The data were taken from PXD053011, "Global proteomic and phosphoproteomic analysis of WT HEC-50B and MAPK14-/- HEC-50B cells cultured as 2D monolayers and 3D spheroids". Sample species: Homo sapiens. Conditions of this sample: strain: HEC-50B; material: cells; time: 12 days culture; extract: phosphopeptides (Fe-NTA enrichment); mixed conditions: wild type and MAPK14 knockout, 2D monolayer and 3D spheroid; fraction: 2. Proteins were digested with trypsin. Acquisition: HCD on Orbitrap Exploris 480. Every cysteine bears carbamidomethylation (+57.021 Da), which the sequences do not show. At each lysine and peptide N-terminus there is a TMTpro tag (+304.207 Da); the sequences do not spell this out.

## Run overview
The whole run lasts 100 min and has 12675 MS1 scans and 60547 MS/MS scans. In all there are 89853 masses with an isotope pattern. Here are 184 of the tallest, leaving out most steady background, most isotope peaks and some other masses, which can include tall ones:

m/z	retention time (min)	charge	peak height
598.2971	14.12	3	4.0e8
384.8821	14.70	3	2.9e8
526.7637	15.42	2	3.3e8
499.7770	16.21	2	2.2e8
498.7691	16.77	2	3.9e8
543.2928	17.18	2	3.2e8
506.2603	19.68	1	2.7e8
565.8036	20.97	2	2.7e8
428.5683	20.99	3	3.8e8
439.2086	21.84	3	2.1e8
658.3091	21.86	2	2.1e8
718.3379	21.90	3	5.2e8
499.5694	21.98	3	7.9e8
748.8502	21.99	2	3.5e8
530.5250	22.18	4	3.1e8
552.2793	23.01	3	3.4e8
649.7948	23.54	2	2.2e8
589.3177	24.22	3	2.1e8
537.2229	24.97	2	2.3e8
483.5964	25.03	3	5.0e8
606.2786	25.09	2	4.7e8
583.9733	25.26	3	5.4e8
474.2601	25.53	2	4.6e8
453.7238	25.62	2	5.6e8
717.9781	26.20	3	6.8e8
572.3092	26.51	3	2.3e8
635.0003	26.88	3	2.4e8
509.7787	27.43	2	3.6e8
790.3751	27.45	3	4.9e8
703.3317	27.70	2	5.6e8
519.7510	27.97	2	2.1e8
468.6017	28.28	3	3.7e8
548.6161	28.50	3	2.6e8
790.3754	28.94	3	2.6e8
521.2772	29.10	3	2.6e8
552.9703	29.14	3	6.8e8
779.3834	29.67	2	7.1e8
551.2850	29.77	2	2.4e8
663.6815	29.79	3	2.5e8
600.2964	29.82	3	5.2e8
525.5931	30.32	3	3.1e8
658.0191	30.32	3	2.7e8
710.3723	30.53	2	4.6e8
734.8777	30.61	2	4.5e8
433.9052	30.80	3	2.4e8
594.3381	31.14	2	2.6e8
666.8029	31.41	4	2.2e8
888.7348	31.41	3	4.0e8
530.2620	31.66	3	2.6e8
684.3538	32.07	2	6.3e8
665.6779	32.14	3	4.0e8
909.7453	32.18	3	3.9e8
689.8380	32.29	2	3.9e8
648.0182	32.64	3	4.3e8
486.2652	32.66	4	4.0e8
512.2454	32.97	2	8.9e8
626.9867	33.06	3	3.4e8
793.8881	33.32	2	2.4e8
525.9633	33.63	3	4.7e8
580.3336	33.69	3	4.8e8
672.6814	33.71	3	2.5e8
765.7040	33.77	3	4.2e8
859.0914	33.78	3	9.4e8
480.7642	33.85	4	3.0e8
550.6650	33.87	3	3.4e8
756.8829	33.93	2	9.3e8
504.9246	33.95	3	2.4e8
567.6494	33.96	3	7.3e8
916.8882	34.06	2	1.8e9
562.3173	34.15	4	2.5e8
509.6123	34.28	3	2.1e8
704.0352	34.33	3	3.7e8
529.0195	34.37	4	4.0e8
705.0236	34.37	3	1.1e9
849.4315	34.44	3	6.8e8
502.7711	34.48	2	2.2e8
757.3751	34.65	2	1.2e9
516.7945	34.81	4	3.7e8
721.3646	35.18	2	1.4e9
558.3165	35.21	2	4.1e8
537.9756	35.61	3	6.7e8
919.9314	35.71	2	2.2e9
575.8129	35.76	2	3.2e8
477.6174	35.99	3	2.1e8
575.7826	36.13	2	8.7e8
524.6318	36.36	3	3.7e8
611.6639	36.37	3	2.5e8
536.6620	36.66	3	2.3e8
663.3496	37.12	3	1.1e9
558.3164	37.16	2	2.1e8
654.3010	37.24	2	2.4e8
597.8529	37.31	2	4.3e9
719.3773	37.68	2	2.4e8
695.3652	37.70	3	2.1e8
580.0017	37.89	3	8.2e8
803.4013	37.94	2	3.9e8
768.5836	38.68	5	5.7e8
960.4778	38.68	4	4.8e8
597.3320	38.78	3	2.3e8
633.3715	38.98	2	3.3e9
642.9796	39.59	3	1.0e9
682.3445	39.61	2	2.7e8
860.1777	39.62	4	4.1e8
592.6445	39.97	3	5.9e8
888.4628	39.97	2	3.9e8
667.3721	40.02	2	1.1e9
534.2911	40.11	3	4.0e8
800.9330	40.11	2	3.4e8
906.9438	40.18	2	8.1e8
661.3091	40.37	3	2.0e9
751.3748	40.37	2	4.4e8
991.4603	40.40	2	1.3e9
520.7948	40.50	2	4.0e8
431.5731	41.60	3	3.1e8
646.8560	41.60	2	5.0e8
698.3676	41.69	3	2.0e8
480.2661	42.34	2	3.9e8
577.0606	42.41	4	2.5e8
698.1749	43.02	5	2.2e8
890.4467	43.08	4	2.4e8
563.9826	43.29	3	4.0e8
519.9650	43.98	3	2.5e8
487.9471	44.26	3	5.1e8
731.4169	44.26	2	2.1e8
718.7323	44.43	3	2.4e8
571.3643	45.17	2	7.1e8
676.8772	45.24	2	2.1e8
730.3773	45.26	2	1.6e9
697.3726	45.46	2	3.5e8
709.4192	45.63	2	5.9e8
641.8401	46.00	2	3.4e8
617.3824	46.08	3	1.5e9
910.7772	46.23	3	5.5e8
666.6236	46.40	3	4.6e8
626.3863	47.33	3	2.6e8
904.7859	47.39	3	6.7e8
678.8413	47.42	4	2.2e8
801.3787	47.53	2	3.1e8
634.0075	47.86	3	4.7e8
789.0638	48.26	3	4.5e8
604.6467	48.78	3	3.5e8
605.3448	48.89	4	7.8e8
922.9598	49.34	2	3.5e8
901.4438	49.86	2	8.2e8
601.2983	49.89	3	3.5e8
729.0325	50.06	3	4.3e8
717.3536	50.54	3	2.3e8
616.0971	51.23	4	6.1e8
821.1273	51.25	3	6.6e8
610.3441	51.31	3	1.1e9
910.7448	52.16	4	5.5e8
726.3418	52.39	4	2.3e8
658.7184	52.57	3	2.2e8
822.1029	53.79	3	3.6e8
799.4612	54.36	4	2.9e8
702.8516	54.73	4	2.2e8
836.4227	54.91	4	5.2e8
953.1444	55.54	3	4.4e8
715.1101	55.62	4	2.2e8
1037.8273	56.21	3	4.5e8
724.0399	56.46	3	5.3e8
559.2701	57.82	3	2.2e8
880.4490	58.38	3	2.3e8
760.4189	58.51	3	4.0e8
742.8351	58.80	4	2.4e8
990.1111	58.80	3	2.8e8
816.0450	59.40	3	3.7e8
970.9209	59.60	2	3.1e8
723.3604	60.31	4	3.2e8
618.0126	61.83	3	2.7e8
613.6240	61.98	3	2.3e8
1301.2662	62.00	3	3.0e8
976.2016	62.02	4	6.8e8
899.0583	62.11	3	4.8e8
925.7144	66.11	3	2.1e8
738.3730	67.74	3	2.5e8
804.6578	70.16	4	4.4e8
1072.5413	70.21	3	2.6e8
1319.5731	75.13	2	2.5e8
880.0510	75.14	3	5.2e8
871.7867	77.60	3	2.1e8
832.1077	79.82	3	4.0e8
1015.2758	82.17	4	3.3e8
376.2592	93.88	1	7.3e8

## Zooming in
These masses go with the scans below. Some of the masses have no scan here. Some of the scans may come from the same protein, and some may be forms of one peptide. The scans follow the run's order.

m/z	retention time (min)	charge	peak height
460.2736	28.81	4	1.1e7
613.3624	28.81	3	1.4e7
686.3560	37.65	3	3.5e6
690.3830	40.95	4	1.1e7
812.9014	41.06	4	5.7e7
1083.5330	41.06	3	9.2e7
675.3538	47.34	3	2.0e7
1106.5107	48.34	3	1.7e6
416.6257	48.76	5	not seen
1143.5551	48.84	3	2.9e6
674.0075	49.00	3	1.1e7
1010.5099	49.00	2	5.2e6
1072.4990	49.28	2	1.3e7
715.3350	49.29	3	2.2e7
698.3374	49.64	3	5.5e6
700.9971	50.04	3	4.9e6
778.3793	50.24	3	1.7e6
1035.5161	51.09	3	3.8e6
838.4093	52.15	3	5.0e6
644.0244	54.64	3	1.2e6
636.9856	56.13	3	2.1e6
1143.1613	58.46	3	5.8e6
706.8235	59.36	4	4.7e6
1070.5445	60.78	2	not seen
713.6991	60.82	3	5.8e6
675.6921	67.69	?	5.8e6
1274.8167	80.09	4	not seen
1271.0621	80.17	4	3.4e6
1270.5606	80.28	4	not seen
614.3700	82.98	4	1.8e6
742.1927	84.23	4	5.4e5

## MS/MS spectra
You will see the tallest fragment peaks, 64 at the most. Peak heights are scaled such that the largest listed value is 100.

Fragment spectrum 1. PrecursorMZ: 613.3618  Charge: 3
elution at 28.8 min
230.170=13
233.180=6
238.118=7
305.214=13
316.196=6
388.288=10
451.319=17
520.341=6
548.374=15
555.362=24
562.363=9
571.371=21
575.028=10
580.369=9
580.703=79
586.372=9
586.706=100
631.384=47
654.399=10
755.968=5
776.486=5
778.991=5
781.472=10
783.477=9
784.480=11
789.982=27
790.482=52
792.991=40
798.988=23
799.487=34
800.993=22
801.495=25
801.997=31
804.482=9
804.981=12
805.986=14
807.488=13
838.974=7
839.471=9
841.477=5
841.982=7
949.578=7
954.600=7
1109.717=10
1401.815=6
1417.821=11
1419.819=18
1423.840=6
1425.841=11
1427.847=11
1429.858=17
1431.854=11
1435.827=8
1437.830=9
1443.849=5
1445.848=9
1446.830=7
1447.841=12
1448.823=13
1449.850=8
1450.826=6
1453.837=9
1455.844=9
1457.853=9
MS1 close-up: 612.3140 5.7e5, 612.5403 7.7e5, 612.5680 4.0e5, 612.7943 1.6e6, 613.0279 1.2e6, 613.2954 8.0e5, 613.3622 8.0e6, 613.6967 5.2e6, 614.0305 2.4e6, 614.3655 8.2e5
Labelled peaks:
- y1 +K, 451.32
- y4 +PEK, 1109.72
- y4^2+, 555.36
- b2 +TR, 562.36
- b3-H3PO4, 631.38
- b3-H3PO4^2+, 316.20
- precursor-H3PO4^3+, 580.70
- whole tag, 305.21
Call: TRS(+79.97)PEKK
How sure: strong
Alternatives: n/a
Source protein: Membrane-associated guanylate kinase, WW and PDZ domain-containing protein 3 (MAGI3, Q5TCQ9)

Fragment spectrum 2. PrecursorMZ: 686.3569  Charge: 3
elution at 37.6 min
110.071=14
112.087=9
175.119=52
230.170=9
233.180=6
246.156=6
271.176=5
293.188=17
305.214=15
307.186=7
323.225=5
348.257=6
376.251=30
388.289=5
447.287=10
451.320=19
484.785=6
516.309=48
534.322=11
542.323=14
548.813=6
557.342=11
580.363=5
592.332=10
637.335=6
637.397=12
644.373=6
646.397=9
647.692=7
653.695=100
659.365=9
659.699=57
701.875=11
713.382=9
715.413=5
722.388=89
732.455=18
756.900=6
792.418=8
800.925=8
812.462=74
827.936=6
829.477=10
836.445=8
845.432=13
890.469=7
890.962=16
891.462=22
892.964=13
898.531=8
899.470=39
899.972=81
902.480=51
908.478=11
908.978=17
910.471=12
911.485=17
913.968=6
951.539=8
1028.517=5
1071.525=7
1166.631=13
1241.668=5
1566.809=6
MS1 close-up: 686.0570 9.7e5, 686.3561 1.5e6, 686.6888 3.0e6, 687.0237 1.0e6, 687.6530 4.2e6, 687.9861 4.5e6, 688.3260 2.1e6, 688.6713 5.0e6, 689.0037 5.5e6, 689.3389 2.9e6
Labelled peaks:
- y1 +R, 175.12
- y5, 557.34
- y6 +S, 644.37
- y7 +A, 715.41
- y8 +P, 812.46
- y9^2+ +R, 484.79
- y10^2+ +Q, 548.81
- y11^2+ +S, 592.33
- y13^2+ +PY, 722.39
- b1 +A, 376.25
- b2 +A, 447.29
- y2-NH3, 271.18
- y9-NH3, 951.54
- y11-NH3, 1166.63
- y13-H2O^2+, 713.38
- y14-H3PO4^2+, 756.90
- y15-H3PO4^2+, 792.42
- b3-H3PO4, 516.31
- b11-H3PO4^2+, 701.88
- b13-H3PO4^2+, 800.93
- b14-H3PO4^2+, 836.45
- a1, 348.26
- precursor-H3PO4^3+, 653.70
- imm(R-NH3), 112.09
- whole tag, 305.21
Call: AAS(+79.97)PYSQRPASPTAIR
How sure: very strong
Alternatives: n/a
Source protein: Plakophilin-4 (PKP4, Q99569)

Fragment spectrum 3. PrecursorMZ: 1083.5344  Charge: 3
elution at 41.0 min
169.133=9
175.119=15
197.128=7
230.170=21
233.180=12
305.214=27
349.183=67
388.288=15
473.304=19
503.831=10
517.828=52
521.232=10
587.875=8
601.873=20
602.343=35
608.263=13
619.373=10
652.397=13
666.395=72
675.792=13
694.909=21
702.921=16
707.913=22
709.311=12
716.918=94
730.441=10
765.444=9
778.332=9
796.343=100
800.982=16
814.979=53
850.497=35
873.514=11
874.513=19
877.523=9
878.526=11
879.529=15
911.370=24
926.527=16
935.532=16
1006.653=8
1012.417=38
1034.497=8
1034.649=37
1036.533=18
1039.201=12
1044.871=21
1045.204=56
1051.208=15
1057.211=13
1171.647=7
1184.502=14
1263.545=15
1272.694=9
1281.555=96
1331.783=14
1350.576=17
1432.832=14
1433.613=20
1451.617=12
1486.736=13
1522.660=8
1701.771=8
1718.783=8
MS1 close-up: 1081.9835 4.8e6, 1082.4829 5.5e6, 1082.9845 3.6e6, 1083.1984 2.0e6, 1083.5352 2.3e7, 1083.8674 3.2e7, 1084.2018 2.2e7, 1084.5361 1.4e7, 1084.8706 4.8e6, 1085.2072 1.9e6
Labelled peaks:
- y1 +R, 175.12
- y3 +SS, 349.18
- y5 +GD, 521.23
- y6 +S, 608.26
- y7 +T, 709.31
- y8 +S, 796.34
- y9 +D, 911.37
- y10 +T, 1012.42
- y12 +TA, 1184.50
- y13 +P, 1281.56
- b2 +PA, 473.30
- b3 +E, 602.34
- b4 +K, 1034.65
- b4^2+, 517.83
- b6^2+ +PA, 601.87
- b7 +E, 1331.78
- b7^2+, 666.40
- b8 +T, 1432.83
- b8^2+, 716.92
- b9^2+ +P, 765.44
- b10^2+ +V, 814.98
- b11^2+ +A, 850.50
- y8-H2O, 778.33
- y13-H2O, 1263.55
- y14-H3PO4, 1350.58
- y14-H3PO4^2+, 675.79
- y15-H3PO4, 1451.62
- y16-H3PO4, 1522.66
- y18-H3PO4, 1718.78
- b8-H2O^2+, 707.91
- b13-H3PO4^2+, 935.53
- a4, 1006.65
- int PV-CO, 169.13
- int PV, 197.13
- int AEKP, 730.44
- whole tag, 305.21
Call: PAEKPAETPVATS(+79.97)PTATDSTSGDSSR
How sure: very strong
Alternatives: n/a
Source protein: UV excision repair protein RAD23 homolog B (RAD23B, P54727)

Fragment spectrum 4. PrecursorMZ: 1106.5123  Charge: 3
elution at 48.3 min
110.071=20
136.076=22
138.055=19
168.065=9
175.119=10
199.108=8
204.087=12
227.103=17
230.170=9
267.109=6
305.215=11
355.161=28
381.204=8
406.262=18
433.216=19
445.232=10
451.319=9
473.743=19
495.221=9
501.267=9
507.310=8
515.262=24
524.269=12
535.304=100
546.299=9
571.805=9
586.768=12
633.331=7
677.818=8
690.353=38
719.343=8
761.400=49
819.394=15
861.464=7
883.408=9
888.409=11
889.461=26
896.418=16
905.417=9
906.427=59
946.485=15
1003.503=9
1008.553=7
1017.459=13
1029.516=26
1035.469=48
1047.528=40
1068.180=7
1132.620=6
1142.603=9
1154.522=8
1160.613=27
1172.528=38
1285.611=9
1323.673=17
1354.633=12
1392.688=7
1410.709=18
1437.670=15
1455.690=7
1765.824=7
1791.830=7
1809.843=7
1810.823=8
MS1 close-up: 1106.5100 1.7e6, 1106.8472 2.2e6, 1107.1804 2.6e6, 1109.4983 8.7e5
Labelled peaks:
- y1 +R, 175.12
- y4 +GNS, 433.22
- y5 +L, 546.30
- y6 +S, 633.33
- y7 +G, 690.35
- y8 +E, 819.39
- y9 +S, 906.43
- y10 +E, 1035.47
- y11 +H, 1172.53
- y11^2+, 586.77
- y12 +L, 1285.61
- b1 +T, 406.26
- b2 +E, 535.30
- b4 +PE, 761.40
- b5 +Q, 889.46
- b6 +G, 946.49
- b7 +T, 1047.53
- b8 +L, 1160.61
- b9 +Y, 1323.67
- b10 +S, 1410.71
- y9-H2O, 888.41
- y10-H2O, 1017.46
- y11-H2O, 1154.52
- y13-H3PO4, 1354.63
- y13-H3PO4^2+, 677.82
- y14-H3PO4, 1455.69
- y17-H3PO4, 1809.84
- y17-H3PO4^2+, 905.42
- b7-H2O, 1029.52
- b8-H2O, 1142.60
- b10-H2O, 1392.69
- a2, 507.31
- a5, 861.46
- a8, 1132.62
- int EP-CO, 199.11
- int EP, 227.10
- int HE, 267.11
- int PEQ, 355.16
- imm(H), 110.07
- imm(Y), 136.08
- whole tag, 305.22
Call: TEPEQGTLYSPEQTS(+79.97)LHESEGSLGNSR
How sure: strong
Alternatives: n/a
Source protein: Plakophilin-4 (PKP4, Q99569)

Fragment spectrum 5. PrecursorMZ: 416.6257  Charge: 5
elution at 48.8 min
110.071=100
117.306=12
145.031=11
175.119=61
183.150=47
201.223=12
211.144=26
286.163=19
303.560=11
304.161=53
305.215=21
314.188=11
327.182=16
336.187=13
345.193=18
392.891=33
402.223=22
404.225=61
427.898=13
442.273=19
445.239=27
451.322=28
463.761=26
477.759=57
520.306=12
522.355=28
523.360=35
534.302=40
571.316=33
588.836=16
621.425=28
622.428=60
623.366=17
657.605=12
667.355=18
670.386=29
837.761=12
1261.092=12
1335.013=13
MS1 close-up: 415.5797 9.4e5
Labelled peaks:
- y1 +R, 175.12
- y2 +E, 304.16
- b1 +H, 442.27
- b2 +E, 571.32
- b2^2+, 286.16
- b3 +V, 670.39
- b4^2+ +H, 404.23
- b5^2+ +F, 477.76
- b6^2+ +L, 534.30
- b7^3+ +H, 402.22
- b8^2+ +E, 667.36
- b8^3+, 445.24
- imm(H), 110.07
- whole tag, 305.22
Call: HEVHFLHEESILER
How sure: very strong
Alternatives: n/a
Source protein: DNA mismatch repair protein Mlh1 (MLH1, P40692)

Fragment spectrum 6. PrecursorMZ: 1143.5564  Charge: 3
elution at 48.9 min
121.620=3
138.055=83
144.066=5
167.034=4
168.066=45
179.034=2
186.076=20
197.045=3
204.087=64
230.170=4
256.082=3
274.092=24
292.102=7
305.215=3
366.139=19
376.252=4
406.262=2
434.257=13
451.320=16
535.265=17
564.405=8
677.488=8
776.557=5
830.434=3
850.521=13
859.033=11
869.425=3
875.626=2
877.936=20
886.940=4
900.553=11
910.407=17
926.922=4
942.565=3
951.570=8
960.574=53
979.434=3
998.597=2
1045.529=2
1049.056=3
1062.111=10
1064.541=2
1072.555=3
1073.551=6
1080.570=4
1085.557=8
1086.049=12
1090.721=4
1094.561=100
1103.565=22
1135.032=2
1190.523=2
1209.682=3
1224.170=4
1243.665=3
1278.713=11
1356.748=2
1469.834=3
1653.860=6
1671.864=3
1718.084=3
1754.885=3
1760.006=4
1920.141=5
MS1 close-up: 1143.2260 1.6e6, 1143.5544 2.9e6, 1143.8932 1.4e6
Labelled peaks:
- y1 +K, 451.32
- y2 +L, 564.41
- y3 +L, 677.49
- y4 +V, 776.56
- y5 +V, 875.63
- y8 +SGA, 1090.72
- b1 +A, 376.25
- ox HexNAc fragment, 138.06
- ox HexNAc fragment, 144.07
- ox HexNAc-2H2O, 168.07
- ox HexNAc-H2O, 186.08
- ox HexNAc, 204.09
- ox NeuAc-H2O, 274.09
- ox NeuAc, 292.10
- ox HexHexNAc, 366.14
- Y0^2+, 859.03
- Y1^2+, 960.57
- Y2^2+, 1062.11
- Y4^2+, 1224.17
- Y1, 1920.14
- whole tag, 305.22
Call: AN(+1710.60)HSGAVVLLK with an M+1 precursor
How sure: strong
Alternatives: n/a
Source protein: Isoform Alpha-6X1A of Integrin alpha-6 (ITGA6, P23229-2) (or a close relative)

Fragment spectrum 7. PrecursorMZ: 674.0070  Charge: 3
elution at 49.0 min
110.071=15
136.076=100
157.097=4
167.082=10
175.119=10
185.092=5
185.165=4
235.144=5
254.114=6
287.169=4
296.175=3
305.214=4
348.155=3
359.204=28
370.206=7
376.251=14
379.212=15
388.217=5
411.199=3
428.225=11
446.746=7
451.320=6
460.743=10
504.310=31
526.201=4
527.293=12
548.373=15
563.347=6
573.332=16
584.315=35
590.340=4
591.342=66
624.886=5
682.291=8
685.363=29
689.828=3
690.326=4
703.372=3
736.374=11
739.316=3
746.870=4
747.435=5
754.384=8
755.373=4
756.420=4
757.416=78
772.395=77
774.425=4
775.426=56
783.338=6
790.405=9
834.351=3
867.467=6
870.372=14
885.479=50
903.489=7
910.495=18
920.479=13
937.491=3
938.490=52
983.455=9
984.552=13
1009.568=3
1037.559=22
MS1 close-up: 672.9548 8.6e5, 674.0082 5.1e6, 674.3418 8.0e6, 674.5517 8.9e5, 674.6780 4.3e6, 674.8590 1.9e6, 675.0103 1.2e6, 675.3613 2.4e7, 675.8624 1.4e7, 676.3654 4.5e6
Labelled peaks:
- y1 +R, 175.12
- y3 +PS, 359.20
- y4 +S(+79.97), 526.20
- y6 +GV, 682.29
- y7 +T, 783.34
- y8 +S, 870.37
- y9 +I, 983.46
- b1 +A, 376.25
- b2 +Q, 504.31
- b3 +S, 591.34
- b5 +PS, 775.43
- b6 +Y, 938.49
- b7 +V, 1037.56
- y4-H3PO4, 428.23
- y5-H3PO4, 527.29
- y6-H3PO4, 584.32
- y7-H3PO4, 685.36
- y8-H3PO4, 772.40
- y9-H3PO4, 885.48
- y10-H3PO4, 984.55
- b3-H2O, 573.33
- b5-H2O, 757.42
- b6-H2O, 920.48
- a3, 563.35
- a5, 747.44
- a6, 910.50
- a7, 1009.57
- int GV, 157.10
- int SP-H2O, 167.08
- int SP, 185.09
- int PSY, 348.16
- imm(Y), 136.08
- whole tag, 305.21
Call: AQSPSYVISTGVS(+79.97)PSR
How sure: very strong
Alternatives: n/a
Source protein: Plakophilin-4 (PKP4, Q99569)

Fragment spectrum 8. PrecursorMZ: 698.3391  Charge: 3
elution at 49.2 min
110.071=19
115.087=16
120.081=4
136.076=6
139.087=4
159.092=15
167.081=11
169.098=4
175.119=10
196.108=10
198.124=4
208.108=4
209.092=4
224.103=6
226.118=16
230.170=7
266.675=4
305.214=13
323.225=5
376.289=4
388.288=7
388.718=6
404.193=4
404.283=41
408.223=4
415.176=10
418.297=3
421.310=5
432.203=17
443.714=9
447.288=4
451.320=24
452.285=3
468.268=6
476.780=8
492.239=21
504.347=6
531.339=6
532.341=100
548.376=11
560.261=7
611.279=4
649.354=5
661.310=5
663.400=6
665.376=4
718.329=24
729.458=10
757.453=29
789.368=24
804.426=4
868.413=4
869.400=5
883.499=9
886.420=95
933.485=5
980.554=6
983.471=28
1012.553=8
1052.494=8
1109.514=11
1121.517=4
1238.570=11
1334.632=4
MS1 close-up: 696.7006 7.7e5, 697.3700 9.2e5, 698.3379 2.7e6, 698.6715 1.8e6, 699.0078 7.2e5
Labelled peaks:
- y1 +R, 175.12
- y3 +PC, 432.20
- y4 +Q, 560.26
- y5 +T, 661.31
- y6 +G, 718.33
- y7 +A, 789.37
- y8 +P, 886.42
- y8^2+, 443.71
- y9 +P, 983.47
- y9^2+, 492.24
- b1 +V, 404.28
- b2 +Q, 532.34
- b4 +PQ, 757.45
- y3-NH3, 415.18
- y8-H2O, 868.41
- y8-NH3, 869.40
- y10-H3PO4, 1052.49
- y11-H3PO4, 1238.57
- b6-H3PO4, 1012.55
- a1, 376.29
- a2, 504.35
- a4, 729.46
- int PA, 169.10
- int QP-CO, 198.12
- int QP, 226.12
- imm(W), 159.09
- whole tag, 305.21
Call: VQPQWS(+79.97)PPAGTQPCR
How sure: very strong
Alternatives: n/a
Source protein: Isoform 3 of Cysteine--tRNA ligase, cytoplasmic (CARS1, P49589-3) (or a close relative)

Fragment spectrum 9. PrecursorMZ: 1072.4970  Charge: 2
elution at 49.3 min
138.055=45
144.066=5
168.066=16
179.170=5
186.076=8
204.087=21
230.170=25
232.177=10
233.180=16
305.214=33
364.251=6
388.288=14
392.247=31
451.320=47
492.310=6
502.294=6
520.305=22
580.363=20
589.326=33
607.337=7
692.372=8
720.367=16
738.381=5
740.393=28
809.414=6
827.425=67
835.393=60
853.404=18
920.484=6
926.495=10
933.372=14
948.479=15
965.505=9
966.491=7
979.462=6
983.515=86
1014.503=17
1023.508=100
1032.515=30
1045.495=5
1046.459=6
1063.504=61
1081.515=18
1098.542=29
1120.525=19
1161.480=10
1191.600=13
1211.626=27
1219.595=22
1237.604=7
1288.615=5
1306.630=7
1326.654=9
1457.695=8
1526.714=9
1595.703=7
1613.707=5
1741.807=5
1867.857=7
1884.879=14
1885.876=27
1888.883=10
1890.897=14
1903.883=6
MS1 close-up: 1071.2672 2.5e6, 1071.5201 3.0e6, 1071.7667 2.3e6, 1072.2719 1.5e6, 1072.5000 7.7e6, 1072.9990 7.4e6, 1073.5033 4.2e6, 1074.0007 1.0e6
Labelled peaks:
- y1 +K, 451.32
- y2 +E, 580.36
- y3 +C, 740.39
- y4 +S, 827.43
- y5 +V, 926.50
- y6 +G, 983.52
- y7 +D, 1098.54
- y8 +I, 1211.63
- y9 +D, 1326.65
- y10 +M, 1457.70
- b1 +S, 392.25
- b2 +Q, 520.31
- b5 +S(+79.97)MD, 933.37
- b6 +I, 1046.46
- b7 +D, 1161.48
- y4-H2O, 809.41
- y6-H2O, 965.51
- y6-NH3, 966.49
- y7-NH3, 1081.52
- y11-H3PO4, 1526.71
- b2-H2O, 502.29
- b3-H3PO4, 589.33
- b4-H3PO4, 720.37
- b5-H3PO4, 835.39
- b6-H3PO4, 948.48
- b8-H3PO4, 1120.53
- b9-H3PO4, 1219.60
- b10-H3PO4, 1306.63
- b12-H3PO4, 1595.70
- a1, 364.25
- a2, 492.31
- precursor-H3PO4^2+, 1023.51
- whole tag, 305.21
Call: SQS(+79.97)MDIDGVSCEK
How sure: very strong
Alternatives: n/a
Source protein: Ubiquitin conjugation factor E4 B (UBE4B, O95155)

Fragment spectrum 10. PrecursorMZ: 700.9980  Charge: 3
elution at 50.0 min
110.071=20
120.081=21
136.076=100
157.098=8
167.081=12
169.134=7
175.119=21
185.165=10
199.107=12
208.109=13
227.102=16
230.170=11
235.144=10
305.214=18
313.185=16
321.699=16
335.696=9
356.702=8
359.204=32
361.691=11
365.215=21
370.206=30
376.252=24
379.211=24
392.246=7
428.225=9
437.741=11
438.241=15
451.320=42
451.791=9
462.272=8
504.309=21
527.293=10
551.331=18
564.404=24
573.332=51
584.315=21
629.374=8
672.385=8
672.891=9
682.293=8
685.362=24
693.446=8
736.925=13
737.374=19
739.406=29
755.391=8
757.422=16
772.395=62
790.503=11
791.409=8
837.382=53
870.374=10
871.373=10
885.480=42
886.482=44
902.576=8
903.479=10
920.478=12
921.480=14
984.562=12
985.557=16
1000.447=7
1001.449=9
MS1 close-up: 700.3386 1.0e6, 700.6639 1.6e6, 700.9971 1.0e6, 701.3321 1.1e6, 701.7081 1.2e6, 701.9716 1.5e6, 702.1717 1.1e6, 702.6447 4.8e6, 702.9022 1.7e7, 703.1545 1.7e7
Labelled peaks:
- y1 +R, 175.12
- y3 +PS, 359.20
- y6 +GVS(+79.97), 682.29
- y8 +ST, 870.37
- b1 +A, 376.25
- b2 +Q, 504.31
- y4-H3PO4, 428.23
- y5-H3PO4, 527.29
- y6-H3PO4, 584.32
- y7-H3PO4, 685.36
- y8-H3PO4, 772.40
- y9-H3PO4, 885.48
- b3-H3PO4, 573.33
- b5-H3PO4, 757.42
- b5-H2O, 837.38
- b6-H3PO4, 920.48
- b6-H2O, 1000.45
- int GV, 157.10
- imm(Y), 136.08
- whole tag, 305.21
- y8 isotope, 871.37
- y9-H3PO4 isotope, 886.48
- b6-H3PO4 isotope, 921.48
- b6-H2O isotope, 1001.45
Call: AQS(+79.97)PSYVISTGVS(+79.97)PSR with an M+1 precursor
How sure: very strong
Alternatives: n/a
Source protein: Plakophilin-4 (PKP4, Q99569)

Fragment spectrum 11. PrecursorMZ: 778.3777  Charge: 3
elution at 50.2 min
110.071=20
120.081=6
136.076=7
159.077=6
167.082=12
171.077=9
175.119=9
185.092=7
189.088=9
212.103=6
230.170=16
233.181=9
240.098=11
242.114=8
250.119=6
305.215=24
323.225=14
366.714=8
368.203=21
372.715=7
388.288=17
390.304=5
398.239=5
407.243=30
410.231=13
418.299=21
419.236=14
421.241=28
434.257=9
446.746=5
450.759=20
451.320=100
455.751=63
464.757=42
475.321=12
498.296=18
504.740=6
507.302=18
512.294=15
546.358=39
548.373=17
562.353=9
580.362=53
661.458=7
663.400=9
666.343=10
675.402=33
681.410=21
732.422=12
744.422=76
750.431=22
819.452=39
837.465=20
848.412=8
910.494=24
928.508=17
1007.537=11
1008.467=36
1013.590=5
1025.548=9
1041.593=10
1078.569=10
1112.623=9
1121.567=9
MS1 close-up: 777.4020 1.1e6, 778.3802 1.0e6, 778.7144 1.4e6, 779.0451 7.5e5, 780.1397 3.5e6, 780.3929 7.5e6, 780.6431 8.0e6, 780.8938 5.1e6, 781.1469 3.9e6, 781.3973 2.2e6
Labelled peaks:
- y1 +K, 451.32
- y2 +E, 580.36
- y3 +T, 681.41
- y4 +S(+79.97), 848.41
- b1 +L, 418.30
- b2 +G, 475.32
- b3 +A, 546.36
- b4 +E, 675.40
- y2-H2O, 562.35
- y3-H2O, 663.40
- y4-H3PO4, 750.43
- y5-H3PO4, 837.47
- y5-H3PO4^2+, 419.24
- y7-H3PO4, 1025.55
- b5-H3PO4, 744.42
- b7-H3PO4, 928.51
- b7-H2O, 1008.47
- b8-H3PO4, 1041.59
- b8-H2O, 1121.57
- b9-H3PO4, 1112.62
- a1, 390.30
- int AS, 159.08
- int PS-H2O, 167.08
- int ST-H2O, 171.08
- int PS, 185.09
- int ST, 189.09
- whole tag, 305.22
Call: LGAES(+79.97)PSIASTSS(+79.97)TEK
How sure: strong
Alternatives: n/a
Source protein: Plakophilin-4 (PKP4, Q99569)

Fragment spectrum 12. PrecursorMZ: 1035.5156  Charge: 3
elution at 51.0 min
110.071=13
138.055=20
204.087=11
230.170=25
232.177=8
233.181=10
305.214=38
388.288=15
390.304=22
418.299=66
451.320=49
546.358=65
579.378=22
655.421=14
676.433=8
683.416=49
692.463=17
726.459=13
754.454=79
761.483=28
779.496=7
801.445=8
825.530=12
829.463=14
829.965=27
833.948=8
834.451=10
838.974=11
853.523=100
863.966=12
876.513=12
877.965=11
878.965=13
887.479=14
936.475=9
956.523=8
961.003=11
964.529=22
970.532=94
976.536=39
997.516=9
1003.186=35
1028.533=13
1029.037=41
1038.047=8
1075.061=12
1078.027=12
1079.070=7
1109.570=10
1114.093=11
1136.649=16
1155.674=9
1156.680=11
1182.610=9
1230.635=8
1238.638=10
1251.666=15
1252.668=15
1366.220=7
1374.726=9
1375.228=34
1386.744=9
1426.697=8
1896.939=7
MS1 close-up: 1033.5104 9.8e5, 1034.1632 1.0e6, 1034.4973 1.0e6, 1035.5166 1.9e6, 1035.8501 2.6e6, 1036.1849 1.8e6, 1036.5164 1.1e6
Labelled peaks:
- y1 +K, 451.32
- y2 +Q, 579.38
- y3 +I, 692.46
- b1 +L, 418.30
- b2 +Q, 546.36
- b3 +H, 683.42
- b4 +A, 754.45
- b5 +V, 853.52
- b8 +PAD, 1136.65
- b9 +D, 1251.67
- b13^2+, 833.95
- y4-H3PO4, 761.48
- y5-H3PO4, 876.51
- a1, 390.30
- a3, 655.42
- a4, 726.46
- a5, 825.53
- imm(H), 110.07
- whole tag, 305.21
- b13^2+ isotope, 834.45
- b9 isotope, 1252.67
Call: LQHAVPADDGTTRS(+79.97)PSIDS(+79.97)IQK
How sure: weak
Alternatives: LQHAVPADDGTTRSPS(+79.97)IDS(+79.97)IQK (very weak); LQHAVPADDGTTRS(+79.97)PS(+79.97)IDSIQK (very weak)
Source protein: Plakophilin-4 (PKP4, Q99569)

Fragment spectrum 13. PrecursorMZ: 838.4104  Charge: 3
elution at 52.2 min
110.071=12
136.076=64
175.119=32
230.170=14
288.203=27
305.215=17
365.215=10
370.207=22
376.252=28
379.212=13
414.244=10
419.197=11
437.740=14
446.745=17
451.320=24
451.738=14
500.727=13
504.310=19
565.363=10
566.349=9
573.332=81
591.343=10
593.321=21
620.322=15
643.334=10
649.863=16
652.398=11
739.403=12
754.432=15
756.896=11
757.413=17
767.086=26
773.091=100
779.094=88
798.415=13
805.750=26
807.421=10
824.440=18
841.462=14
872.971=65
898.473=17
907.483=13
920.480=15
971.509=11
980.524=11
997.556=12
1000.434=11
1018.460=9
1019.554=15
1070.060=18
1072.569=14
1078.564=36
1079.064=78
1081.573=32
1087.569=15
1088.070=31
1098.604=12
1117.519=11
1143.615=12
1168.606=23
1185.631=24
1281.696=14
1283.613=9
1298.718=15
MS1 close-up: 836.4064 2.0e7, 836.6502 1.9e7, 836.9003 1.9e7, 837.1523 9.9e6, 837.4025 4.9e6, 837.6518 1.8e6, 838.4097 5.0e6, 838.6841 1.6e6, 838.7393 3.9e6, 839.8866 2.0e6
Against scan 7, this peptide measures about 493.21 Da heavier. Recurring here: that scan's b1, b2 and y1.
Labelled peaks:
- y1 +R, 175.12
- y2 +L, 288.20
- y12, 1283.61
- b1 +A, 376.25
- b2 +Q, 504.31
- b6, 1018.46
- b7 +V, 1117.52
- y4-H3PO4, 414.24
- y7-H3PO4, 754.43
- y8-H3PO4, 841.46
- y10-H3PO4, 997.56
- y11-H3PO4, 1098.60
- y12-H3PO4, 1185.63
- y12-H3PO4^2+, 593.32
- y13-H3PO4, 1298.72
- y13-H3PO4^2+, 649.86
- y16-H3PO4^2+, 824.44
- y17-H3PO4^2+, 872.97
- b3-H3PO4, 573.33
- b5-H3PO4, 757.41
- b6-H3PO4, 920.48
- b7-H3PO4, 1019.55
- precursor-H3PO4^3+, 805.75
- imm(Y), 136.08
- whole tag, 305.22
Call: AQS(+79.97)PSYVISTGVSPSRGS(+79.97)LR
How sure: moderate
Alternatives: AQS(+79.97)PSYVISTGVSPS(+79.97)RGSLR (very weak); AQSPS(+79.97)YVISTGVSPSRGS(+79.97)LR (very weak); AQS(+79.97)PSYVISTGVS(+79.97)PSRGSLR (very weak)
Source protein: Plakophilin-4 (PKP4, Q99569)

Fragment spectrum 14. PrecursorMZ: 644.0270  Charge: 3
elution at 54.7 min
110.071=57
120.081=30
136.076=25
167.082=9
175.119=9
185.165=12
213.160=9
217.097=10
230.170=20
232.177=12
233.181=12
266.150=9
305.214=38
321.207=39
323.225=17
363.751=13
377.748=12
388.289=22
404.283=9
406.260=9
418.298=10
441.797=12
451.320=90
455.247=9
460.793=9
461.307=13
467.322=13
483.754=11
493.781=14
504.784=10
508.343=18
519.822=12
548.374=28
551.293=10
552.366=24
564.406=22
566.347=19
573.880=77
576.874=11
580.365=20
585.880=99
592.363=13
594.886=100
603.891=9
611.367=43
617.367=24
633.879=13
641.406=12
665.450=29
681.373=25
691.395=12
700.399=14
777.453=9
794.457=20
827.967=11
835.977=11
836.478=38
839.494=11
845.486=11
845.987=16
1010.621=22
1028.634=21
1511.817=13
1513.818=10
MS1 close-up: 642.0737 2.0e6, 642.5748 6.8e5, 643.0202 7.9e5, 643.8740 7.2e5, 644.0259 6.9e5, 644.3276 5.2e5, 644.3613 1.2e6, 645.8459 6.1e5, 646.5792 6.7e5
Labelled peaks:
- y1 +K, 451.32
- y2 +D, 566.35
- y3 +D, 681.37
- y4 +L, 794.46
- b5^2+, 455.25
- b6^2+ +V, 504.78
- b3-H3PO4, 641.41
- b3-H3PO4^2+, 321.21
- b4-H3PO4^2+, 377.75
- b5-H3PO4^2+, 406.26
- b7-H3PO4^2+, 519.82
- b9-H3PO4^2+, 633.88
- b10-H3PO4^2+, 691.40
- precursor-H3PO4^3+, 611.37
- whole tag, 305.21
Call: RPT(+79.97)LGVQLDDK
How sure: very strong
Alternatives: n/a
Source protein: THO complex subunit 5 (THOC5, Q13769)

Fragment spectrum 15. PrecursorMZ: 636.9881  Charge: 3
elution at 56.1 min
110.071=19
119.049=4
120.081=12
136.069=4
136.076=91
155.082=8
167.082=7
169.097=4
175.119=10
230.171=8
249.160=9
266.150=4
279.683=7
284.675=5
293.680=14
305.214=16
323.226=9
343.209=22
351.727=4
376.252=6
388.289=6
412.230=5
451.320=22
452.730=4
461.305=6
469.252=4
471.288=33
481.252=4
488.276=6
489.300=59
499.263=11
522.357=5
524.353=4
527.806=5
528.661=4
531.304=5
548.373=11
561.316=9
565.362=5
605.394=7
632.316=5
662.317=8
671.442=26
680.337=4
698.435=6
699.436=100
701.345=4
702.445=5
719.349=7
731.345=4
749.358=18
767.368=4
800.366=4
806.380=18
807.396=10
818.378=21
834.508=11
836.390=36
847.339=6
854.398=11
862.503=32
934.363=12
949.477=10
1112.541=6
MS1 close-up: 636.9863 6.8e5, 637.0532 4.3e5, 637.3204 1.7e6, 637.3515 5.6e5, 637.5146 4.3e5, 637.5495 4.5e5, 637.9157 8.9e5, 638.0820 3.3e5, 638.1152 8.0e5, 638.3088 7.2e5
Labelled peaks:
- y1 +R, 175.12
- y3 +PA, 343.21
- y7, 847.34
- y8 +S, 934.36
- b2 +PS, 489.30
- b4 +PI, 699.44
- b5 +Y, 862.50
- y4-H3PO4, 412.23
- y5-H3PO4, 499.26
- y7-H3PO4, 749.36
- y8-H3PO4, 836.39
- y9-H3PO4, 949.48
- y10-H3PO4, 1112.54
- b2-H2O, 471.29
- a2, 461.31
- a4, 671.44
- a5, 834.51
- int PA, 169.10
- imm(Y), 136.08
- whole tag, 305.21
Call: PSPIYISSYSS(+79.97)PAR
How sure: strong
Alternatives: n/a
Source protein: Plakophilin-4 (PKP4, Q99569)

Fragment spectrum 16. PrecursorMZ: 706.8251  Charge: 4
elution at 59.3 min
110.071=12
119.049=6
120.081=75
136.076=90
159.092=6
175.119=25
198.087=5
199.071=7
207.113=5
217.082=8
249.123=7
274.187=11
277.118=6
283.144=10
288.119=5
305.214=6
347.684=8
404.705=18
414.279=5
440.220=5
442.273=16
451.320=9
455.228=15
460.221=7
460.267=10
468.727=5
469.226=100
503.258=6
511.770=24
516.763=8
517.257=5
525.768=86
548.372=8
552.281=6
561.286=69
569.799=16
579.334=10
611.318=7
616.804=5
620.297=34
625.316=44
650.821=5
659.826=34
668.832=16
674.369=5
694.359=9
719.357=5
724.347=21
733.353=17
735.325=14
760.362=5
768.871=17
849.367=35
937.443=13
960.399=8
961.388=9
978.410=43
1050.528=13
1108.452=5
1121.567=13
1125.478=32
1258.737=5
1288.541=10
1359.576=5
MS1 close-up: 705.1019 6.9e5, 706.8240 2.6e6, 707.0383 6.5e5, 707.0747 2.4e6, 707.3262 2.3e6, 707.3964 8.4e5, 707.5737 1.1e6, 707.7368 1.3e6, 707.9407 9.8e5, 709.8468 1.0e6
Labelled peaks:
- y1 +R, 175.12
- y2 +V, 274.19
- y3 +W, 460.27
- y4 +C, 620.30
- y5 +D, 735.33
- y6 +N, 849.37
- y7 +E, 978.41
- y8 +F, 1125.48
- y9 +Y, 1288.54
- y10 +A, 1359.58
- b1 +H, 442.27
- b2 +H, 579.33
- b3 +D, 694.36
- b3^2+, 347.68
- b4^2+ +N, 404.71
- b5 +E, 937.44
- b5^2+, 469.23
- b6 +L, 1050.53
- b6^2+, 525.77
- b7 +A, 1121.57
- b7^2+, 561.29
- b8^2+ +Q, 625.32
- b9^2+ +S, 668.83
- b10^2+ +E, 733.35
- b11^2+ +A, 768.87
- y7-H2O, 960.40
- y7-NH3, 961.39
- y8-NH3, 1108.45
- b5-H2O^2+, 460.22
- b6-H2O^2+, 516.76
- b6-NH3^2+, 517.26
- b7-H2O^2+, 552.28
- b8-NH3^2+, 616.80
- b9-H2O^2+, 659.83
- b10-H2O^2+, 724.35
- b11-NH3^2+, 760.36
- a1, 414.28
- int SE-H2O, 199.07
- int SE, 217.08
- int FE-CO, 249.12
- int FE, 277.12
- int SEA, 288.12
- imm(H), 110.07
- imm(F), 120.08
- imm(Y), 136.08
- imm(W), 159.09
- whole tag, 305.21
Call: HHDNELAQSEAYFENDCWVR
How sure: very strong
Alternatives: n/a
Source protein: Isoform 3 of Cysteine--tRNA ligase, cytoplasmic (CARS1, P49589-3) (or a close relative)

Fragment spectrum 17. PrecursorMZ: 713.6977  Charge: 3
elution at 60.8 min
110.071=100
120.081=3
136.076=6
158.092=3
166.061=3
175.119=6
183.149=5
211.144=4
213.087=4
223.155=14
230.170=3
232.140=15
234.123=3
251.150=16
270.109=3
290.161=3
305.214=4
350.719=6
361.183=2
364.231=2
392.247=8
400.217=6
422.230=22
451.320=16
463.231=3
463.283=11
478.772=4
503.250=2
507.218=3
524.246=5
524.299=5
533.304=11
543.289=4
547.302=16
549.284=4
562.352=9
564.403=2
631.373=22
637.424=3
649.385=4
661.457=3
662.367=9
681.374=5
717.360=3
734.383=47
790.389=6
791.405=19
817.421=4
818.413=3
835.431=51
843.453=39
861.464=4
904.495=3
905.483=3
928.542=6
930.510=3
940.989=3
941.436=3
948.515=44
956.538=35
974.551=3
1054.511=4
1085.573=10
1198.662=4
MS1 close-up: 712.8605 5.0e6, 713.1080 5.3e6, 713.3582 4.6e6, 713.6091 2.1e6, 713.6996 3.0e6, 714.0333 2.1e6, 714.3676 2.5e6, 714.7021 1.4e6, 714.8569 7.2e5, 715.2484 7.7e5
Labelled peaks:
- y1 +R, 175.12
- y2 +G, 232.14
- y3 +E, 361.18
- y4 +Y, 524.25
- y6 +PI, 734.38
- y7 +T, 835.43
- y8 +I, 948.52
- y9 +H, 1085.57
- y9^2+, 543.29
- y10 +L, 1198.66
- b1 +S, 392.25
- b2 +A, 463.28
- b3 +V, 562.35
- b6 +S(+79.97)PD, 941.44
- b7 +L, 1054.51
- y1-NH3, 158.09
- y4-NH3, 507.22
- y6-NH3, 717.36
- y7-H2O, 817.42
- y8-H2O, 930.51
- b4-H3PO4, 631.37
- b6-H3PO4, 843.45
- b7-H3PO4, 956.54
- b8-H3PO4^2+, 547.30
- b14-H3PO4^2+, 905.48
- int PI-CO, 183.15
- int PI, 211.14
- int PD, 213.09
- int LH-CO, 223.16
- int LH, 251.15
- int LHI, 364.23
- int PDLH, 463.23
- int PIYE, 503.25
- imm(H), 110.07
- imm(Y), 136.08
- whole tag, 305.21
Call: SAVS(+79.97)PDLHITPIYEGR
How sure: very strong
Alternatives: n/a
Source protein: Plakophilin-4 (PKP4, Q99569)

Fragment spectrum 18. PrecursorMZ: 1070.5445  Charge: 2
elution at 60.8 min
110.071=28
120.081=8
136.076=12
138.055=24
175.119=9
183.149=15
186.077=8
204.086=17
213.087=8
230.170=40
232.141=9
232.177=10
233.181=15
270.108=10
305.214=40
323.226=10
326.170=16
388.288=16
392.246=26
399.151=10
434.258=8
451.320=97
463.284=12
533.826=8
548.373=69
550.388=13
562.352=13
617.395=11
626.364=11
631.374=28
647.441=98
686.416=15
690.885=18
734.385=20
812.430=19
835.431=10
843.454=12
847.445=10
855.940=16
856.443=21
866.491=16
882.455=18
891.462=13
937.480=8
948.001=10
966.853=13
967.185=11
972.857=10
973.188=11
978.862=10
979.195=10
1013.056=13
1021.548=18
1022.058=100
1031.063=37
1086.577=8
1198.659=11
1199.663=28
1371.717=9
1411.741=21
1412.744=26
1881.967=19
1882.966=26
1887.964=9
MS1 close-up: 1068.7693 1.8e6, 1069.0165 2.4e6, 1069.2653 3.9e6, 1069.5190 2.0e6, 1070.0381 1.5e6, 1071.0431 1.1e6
Labelled peaks:
- y1 +R, 175.12
- y2 +G, 232.14
- y6, 734.39
- y7 +T, 835.43
- y10 +LHI, 1198.66
- b1 +S, 392.25
- b2 +A, 463.28
- b3 +V, 562.35
- b4-H3PO4, 631.37
- b6-H3PO4, 843.45
- imm(H), 110.07
- imm(Y), 136.08
- whole tag, 305.21
- y10 isotope, 1199.66
Call: SAVS(+79.97)PDLHITPIYEGR with an M+1 precursor
How sure: strong
Alternatives: n/a
Source protein: Plakophilin-4 (PKP4, Q99569)

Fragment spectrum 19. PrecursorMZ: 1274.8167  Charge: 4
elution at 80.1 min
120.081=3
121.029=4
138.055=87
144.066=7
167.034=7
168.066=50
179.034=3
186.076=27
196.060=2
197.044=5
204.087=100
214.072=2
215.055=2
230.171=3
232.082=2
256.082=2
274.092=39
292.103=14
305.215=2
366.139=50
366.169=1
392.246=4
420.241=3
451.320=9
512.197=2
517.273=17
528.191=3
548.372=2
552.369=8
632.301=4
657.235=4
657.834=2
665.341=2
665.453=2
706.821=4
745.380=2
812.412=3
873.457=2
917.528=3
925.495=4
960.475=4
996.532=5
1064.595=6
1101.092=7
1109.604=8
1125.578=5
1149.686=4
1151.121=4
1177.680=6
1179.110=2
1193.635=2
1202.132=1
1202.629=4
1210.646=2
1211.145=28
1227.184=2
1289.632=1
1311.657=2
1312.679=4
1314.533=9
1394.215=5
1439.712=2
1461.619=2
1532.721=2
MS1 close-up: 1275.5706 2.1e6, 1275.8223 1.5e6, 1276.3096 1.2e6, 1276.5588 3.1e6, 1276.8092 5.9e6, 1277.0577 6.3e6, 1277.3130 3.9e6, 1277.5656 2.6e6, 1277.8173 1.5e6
Labelled peaks:
- y1 +K, 451.32
- y2 +T, 552.37
- y3 +I, 665.45
- b1 +D, 420.24
- b4 +ASS, 665.34
- b5 +F, 812.41
- b6 +L, 925.50
- b7 +A, 996.53
- b8 +E, 1125.58
- b9 +W, 1311.66
- b10 +Q, 1439.71
- a1, 392.25
- ox HexNAc fragment, 138.06
- ox HexNAc fragment, 144.07
- ox HexNAc-2H2O, 168.07
- ox HexNAc-H2O, 186.08
- ox HexNAc, 204.09
- ox NeuAc-H2O, 274.09
- ox NeuAc, 292.10
- ox HexHexNAc, 366.14
- ox HexHexNAcFuc, 512.20
- ox Hex2HexNAc, 528.19
- ox HexHexNAcNeuAc, 657.24
- Y0^2+, 1109.60
- Y1^2+, 1211.15
- Y2^2+, 1312.68
- imm(F), 120.08
- whole tag, 305.22
Call: DASSFLAEWQN(+2878.02)ITK
How sure: strong
Alternatives: n/a
Source protein: Amino acid transporter heavy chain SLC3A2 (SLC3A2, P08195)

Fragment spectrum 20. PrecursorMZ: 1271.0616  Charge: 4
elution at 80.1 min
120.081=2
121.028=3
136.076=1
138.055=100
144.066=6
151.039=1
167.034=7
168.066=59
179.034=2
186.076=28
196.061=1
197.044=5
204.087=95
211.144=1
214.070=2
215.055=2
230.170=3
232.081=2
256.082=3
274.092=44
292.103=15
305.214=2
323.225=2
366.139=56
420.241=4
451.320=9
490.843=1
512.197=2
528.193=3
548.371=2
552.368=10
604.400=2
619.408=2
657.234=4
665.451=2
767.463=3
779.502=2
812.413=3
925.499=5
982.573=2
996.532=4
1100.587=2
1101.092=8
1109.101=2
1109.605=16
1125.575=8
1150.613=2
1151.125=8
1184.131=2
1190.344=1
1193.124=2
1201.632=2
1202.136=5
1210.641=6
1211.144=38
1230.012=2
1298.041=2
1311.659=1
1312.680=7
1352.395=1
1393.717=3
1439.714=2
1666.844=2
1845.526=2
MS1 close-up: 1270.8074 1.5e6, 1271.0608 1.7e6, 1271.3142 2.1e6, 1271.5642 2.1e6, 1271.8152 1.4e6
Labelled peaks:
- y1 +K, 451.32
- y2 +T, 552.37
- y3 +I, 665.45
- y4 +N, 779.50
- b1 +D, 420.24
- b5, 812.41
- b6 +L, 925.50
- b7 +A, 996.53
- b8 +E, 1125.58
- b9 +W, 1311.66
- b10 +Q, 1439.71
- b12 +NI, 1666.84
- ox HexNAc fragment, 138.06
- ox HexNAc fragment, 144.07
- ox HexNAc-2H2O, 168.07
- ox HexNAc-H2O, 186.08
- ox HexNAc, 204.09
- ox NeuAc-H2O, 274.09
- ox NeuAc, 292.10
- ox HexHexNAc, 366.14
- ox HexHexNAcFuc, 512.20
- ox Hex2HexNAc, 528.19
- ox HexHexNAcNeuAc, 657.23
- Y0^2+, 1109.61
- Y1^2+, 1211.14
- Y2^2+, 1312.68
- Y3^2+, 1393.72
- imm(F), 120.08
- whole tag, 305.21
Call: DASSFLAEWQNITK, glycosylated (about 2862 Da of glycan, composition uncertain), taking the precursor as the M+1 isotope peak
How sure: strong
Alternatives: n/a
Source protein: Amino acid transporter heavy chain SLC3A2 (SLC3A2, P08195)

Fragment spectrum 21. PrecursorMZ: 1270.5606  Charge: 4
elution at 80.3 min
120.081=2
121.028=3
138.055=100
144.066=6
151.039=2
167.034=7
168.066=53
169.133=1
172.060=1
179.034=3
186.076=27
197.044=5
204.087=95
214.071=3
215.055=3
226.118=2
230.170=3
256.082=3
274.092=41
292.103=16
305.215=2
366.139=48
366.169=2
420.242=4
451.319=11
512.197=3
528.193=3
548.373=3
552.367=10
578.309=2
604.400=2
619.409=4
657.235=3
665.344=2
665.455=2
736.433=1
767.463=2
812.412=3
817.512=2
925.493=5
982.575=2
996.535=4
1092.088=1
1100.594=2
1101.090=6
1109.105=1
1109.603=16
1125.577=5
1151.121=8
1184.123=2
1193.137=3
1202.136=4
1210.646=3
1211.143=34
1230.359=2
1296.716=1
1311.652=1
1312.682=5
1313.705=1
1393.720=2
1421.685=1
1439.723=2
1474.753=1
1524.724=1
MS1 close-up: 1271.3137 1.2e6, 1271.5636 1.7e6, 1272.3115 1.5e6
Labelled peaks:
- y1 +K, 451.32
- y2 +T, 552.37
- y3 +I, 665.46
- b1 +D, 420.24
- b3 +AS, 578.31
- b4 +S, 665.34
- b5 +F, 812.41
- b6 +L, 925.49
- b7 +A, 996.54
- b8 +E, 1125.58
- b9 +W, 1311.65
- b10 +Q, 1439.72
- b10-H2O, 1421.69
- ox HexNAc fragment, 138.06
- ox HexNAc fragment, 144.07
- ox HexNAc-2H2O, 168.07
- ox HexNAc-H2O, 186.08
- ox HexNAc, 204.09
- ox NeuAc-H2O, 274.09
- ox NeuAc, 292.10
- ox HexHexNAc, 366.14
- ox Hex2HexNAc, 528.19
- ox HexHexNAcNeuAc, 657.24
- Y0^2+, 1109.60
- Y1^2+, 1211.14
- Y2^2+, 1312.68
- Y3^2+, 1393.72
- Y4^2+, 1474.75
- imm(F), 120.08
- whole tag, 305.22
Call: DASSFLAEWQNITK, glycosylated (about 2861 Da of glycan, composition uncertain)
How sure: strong
Alternatives: n/a
Source protein: Amino acid transporter heavy chain SLC3A2 (SLC3A2, P08195)

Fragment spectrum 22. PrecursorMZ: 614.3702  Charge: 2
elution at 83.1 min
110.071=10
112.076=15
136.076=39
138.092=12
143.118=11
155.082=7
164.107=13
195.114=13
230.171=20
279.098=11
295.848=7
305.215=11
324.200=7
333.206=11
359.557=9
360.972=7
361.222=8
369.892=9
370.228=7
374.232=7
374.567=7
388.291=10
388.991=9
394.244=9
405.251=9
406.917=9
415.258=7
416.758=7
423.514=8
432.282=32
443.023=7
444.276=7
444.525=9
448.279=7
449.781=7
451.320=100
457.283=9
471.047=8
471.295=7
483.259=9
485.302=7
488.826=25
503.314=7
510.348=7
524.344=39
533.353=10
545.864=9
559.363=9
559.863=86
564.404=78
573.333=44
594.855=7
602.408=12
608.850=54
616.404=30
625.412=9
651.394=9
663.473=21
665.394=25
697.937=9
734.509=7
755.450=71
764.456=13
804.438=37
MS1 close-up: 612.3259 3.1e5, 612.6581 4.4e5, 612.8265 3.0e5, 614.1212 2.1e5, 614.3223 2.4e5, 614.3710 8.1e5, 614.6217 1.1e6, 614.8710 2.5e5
Labelled peaks: no assignments
Call: unknown

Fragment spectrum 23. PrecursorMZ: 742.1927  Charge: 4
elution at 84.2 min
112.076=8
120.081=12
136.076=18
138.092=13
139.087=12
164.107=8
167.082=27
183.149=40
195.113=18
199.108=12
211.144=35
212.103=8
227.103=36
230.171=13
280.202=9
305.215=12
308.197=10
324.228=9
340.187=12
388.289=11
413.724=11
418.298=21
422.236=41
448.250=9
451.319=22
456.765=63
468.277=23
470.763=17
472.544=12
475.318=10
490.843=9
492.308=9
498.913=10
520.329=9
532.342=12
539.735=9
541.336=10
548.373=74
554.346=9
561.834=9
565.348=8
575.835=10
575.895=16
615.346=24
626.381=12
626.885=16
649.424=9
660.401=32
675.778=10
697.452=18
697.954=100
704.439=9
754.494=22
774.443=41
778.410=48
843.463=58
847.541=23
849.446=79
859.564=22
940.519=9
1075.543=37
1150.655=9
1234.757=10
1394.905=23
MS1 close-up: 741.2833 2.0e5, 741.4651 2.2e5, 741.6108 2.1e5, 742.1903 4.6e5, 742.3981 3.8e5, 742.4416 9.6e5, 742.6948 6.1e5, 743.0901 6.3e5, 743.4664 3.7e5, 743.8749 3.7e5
Labelled peaks:
- y1 +K, 451.32
- y2 +P, 548.37
- y3^2+ +K, 490.84
- y5^2+ +GL, 575.90
- y6^2+ +F, 649.42
- y7 +P, 1394.91
- y7^2+, 697.95
- y8^2+ +L, 754.49
- y10^2+ +PI, 859.56
- y13^3+ +PPL, 675.78
- b1 +L, 418.30
- b2 +G, 475.32
- b3 +G, 532.34
- b4 +Q, 660.40
- b5 +N, 774.44
- b6-H3PO4, 843.46
- b7-H3PO4, 940.52
- b9-H3PO4, 1150.66
- int PPL, 308.20
- int LPI, 324.23
- int PFGLK, 847.54
- imm(F), 120.08
- whole tag, 305.22
Call: LGGQNS(+79.97)PPLPILPFGLKPK
How sure: very strong
Alternatives: n/a
Source protein: Protein diaphanous homolog 3 (DIAPH3, Q9NSV4)

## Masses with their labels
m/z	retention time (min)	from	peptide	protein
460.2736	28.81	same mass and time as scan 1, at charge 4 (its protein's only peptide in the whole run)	TRS(+79.97)PEKK	MAGI3 (rests on one peptide)
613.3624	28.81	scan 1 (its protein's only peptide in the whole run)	TRS(+79.97)PEKK	MAGI3 (rests on one peptide)
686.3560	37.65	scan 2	AAS(+79.97)PYSQRPASPTAIR	PKP4
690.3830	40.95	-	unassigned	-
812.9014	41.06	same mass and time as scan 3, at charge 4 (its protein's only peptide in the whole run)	PAEKPAETPVATS(+79.97)PTATDSTSGDSSR	RAD23B (rests on one peptide)
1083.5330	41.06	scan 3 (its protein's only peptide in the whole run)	PAEKPAETPVATS(+79.97)PTATDSTSGDSSR	RAD23B (rests on one peptide)
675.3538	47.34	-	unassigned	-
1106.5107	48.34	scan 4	TEPEQGTLYSPEQTS(+79.97)LHESEGSLGNSR	PKP4
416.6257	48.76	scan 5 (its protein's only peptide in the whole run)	HEVHFLHEESILER	MLH1 (rests on one peptide)
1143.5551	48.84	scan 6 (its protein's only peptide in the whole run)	AN(+1710.60)HSGAVVLLK with an M+1 precursor	ITGA6 (or a close relative) (rests on one peptide)
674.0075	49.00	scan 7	AQSPSYVISTGVS(+79.97)PSR	PKP4
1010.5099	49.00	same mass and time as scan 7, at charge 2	AQSPSYVISTGVS(+79.97)PSR	PKP4
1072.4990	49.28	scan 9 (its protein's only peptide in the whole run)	SQS(+79.97)MDIDGVSCEK	UBE4B (rests on one peptide)
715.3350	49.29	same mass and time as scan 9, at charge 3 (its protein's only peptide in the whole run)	SQS(+79.97)MDIDGVSCEK	UBE4B (rests on one peptide)
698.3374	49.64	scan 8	VQPQWS(+79.97)PPAGTQPCR	CARS1 (or a close relative)
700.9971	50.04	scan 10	AQS(+79.97)PSYVISTGVS(+79.97)PSR with an M+1 precursor	PKP4
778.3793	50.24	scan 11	LGAES(+79.97)PSIASTSS(+79.97)TEK	PKP4
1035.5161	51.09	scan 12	LQHAVPADDGTTRS(+79.97)PSIDS(+79.97)IQK (site uncertain)	PKP4
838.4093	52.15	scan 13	AQS(+79.97)PSYVISTGVSPSRGS(+79.97)LR (site uncertain)	PKP4
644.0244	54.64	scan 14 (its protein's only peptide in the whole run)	RPT(+79.97)LGVQLDDK	THOC5 (rests on one peptide)
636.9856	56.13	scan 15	PSPIYISSYSS(+79.97)PAR	PKP4
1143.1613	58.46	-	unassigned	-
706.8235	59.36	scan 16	HHDNELAQSEAYFENDCWVR	CARS1 (or a close relative)
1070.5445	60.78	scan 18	SAVS(+79.97)PDLHITPIYEGR with an M+1 precursor	PKP4
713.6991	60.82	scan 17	SAVS(+79.97)PDLHITPIYEGR	PKP4
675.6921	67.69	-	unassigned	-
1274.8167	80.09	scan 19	DASSFLAEWQN(+2878.02)ITK	SLC3A2
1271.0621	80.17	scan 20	DASSFLAEWQNITK plus an N-glycan near 2862 Da; its composition is open, taking the precursor as the M+1 isotope peak	SLC3A2
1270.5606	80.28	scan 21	DASSFLAEWQNITK with an N-glycan of about 2861 Da, composition not settled	SLC3A2
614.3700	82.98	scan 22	unassigned	-
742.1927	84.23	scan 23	LGGQNS(+79.97)PPLPILPFGLKPK	DIAPH3

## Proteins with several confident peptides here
- Scans 2, 4, 7, 10, 11, 12, 13, 15, 17 and 18: 8 peptides of Plakophilin-4 (PKP4, Q99569). These scans cover residues 71-86, 118-144, 219-238, 271-286, 403-418, 497-518 and 1090-1103 of its 1192 residues.
- Scans 8 and 16: 2 peptides of Isoform 3 of Cysteine--tRNA ligase, cytoplasmic (CARS1, P49589-3). These scans cover residues 97-111 and 456-475 of its 831 residues. Each could also come from a close relative.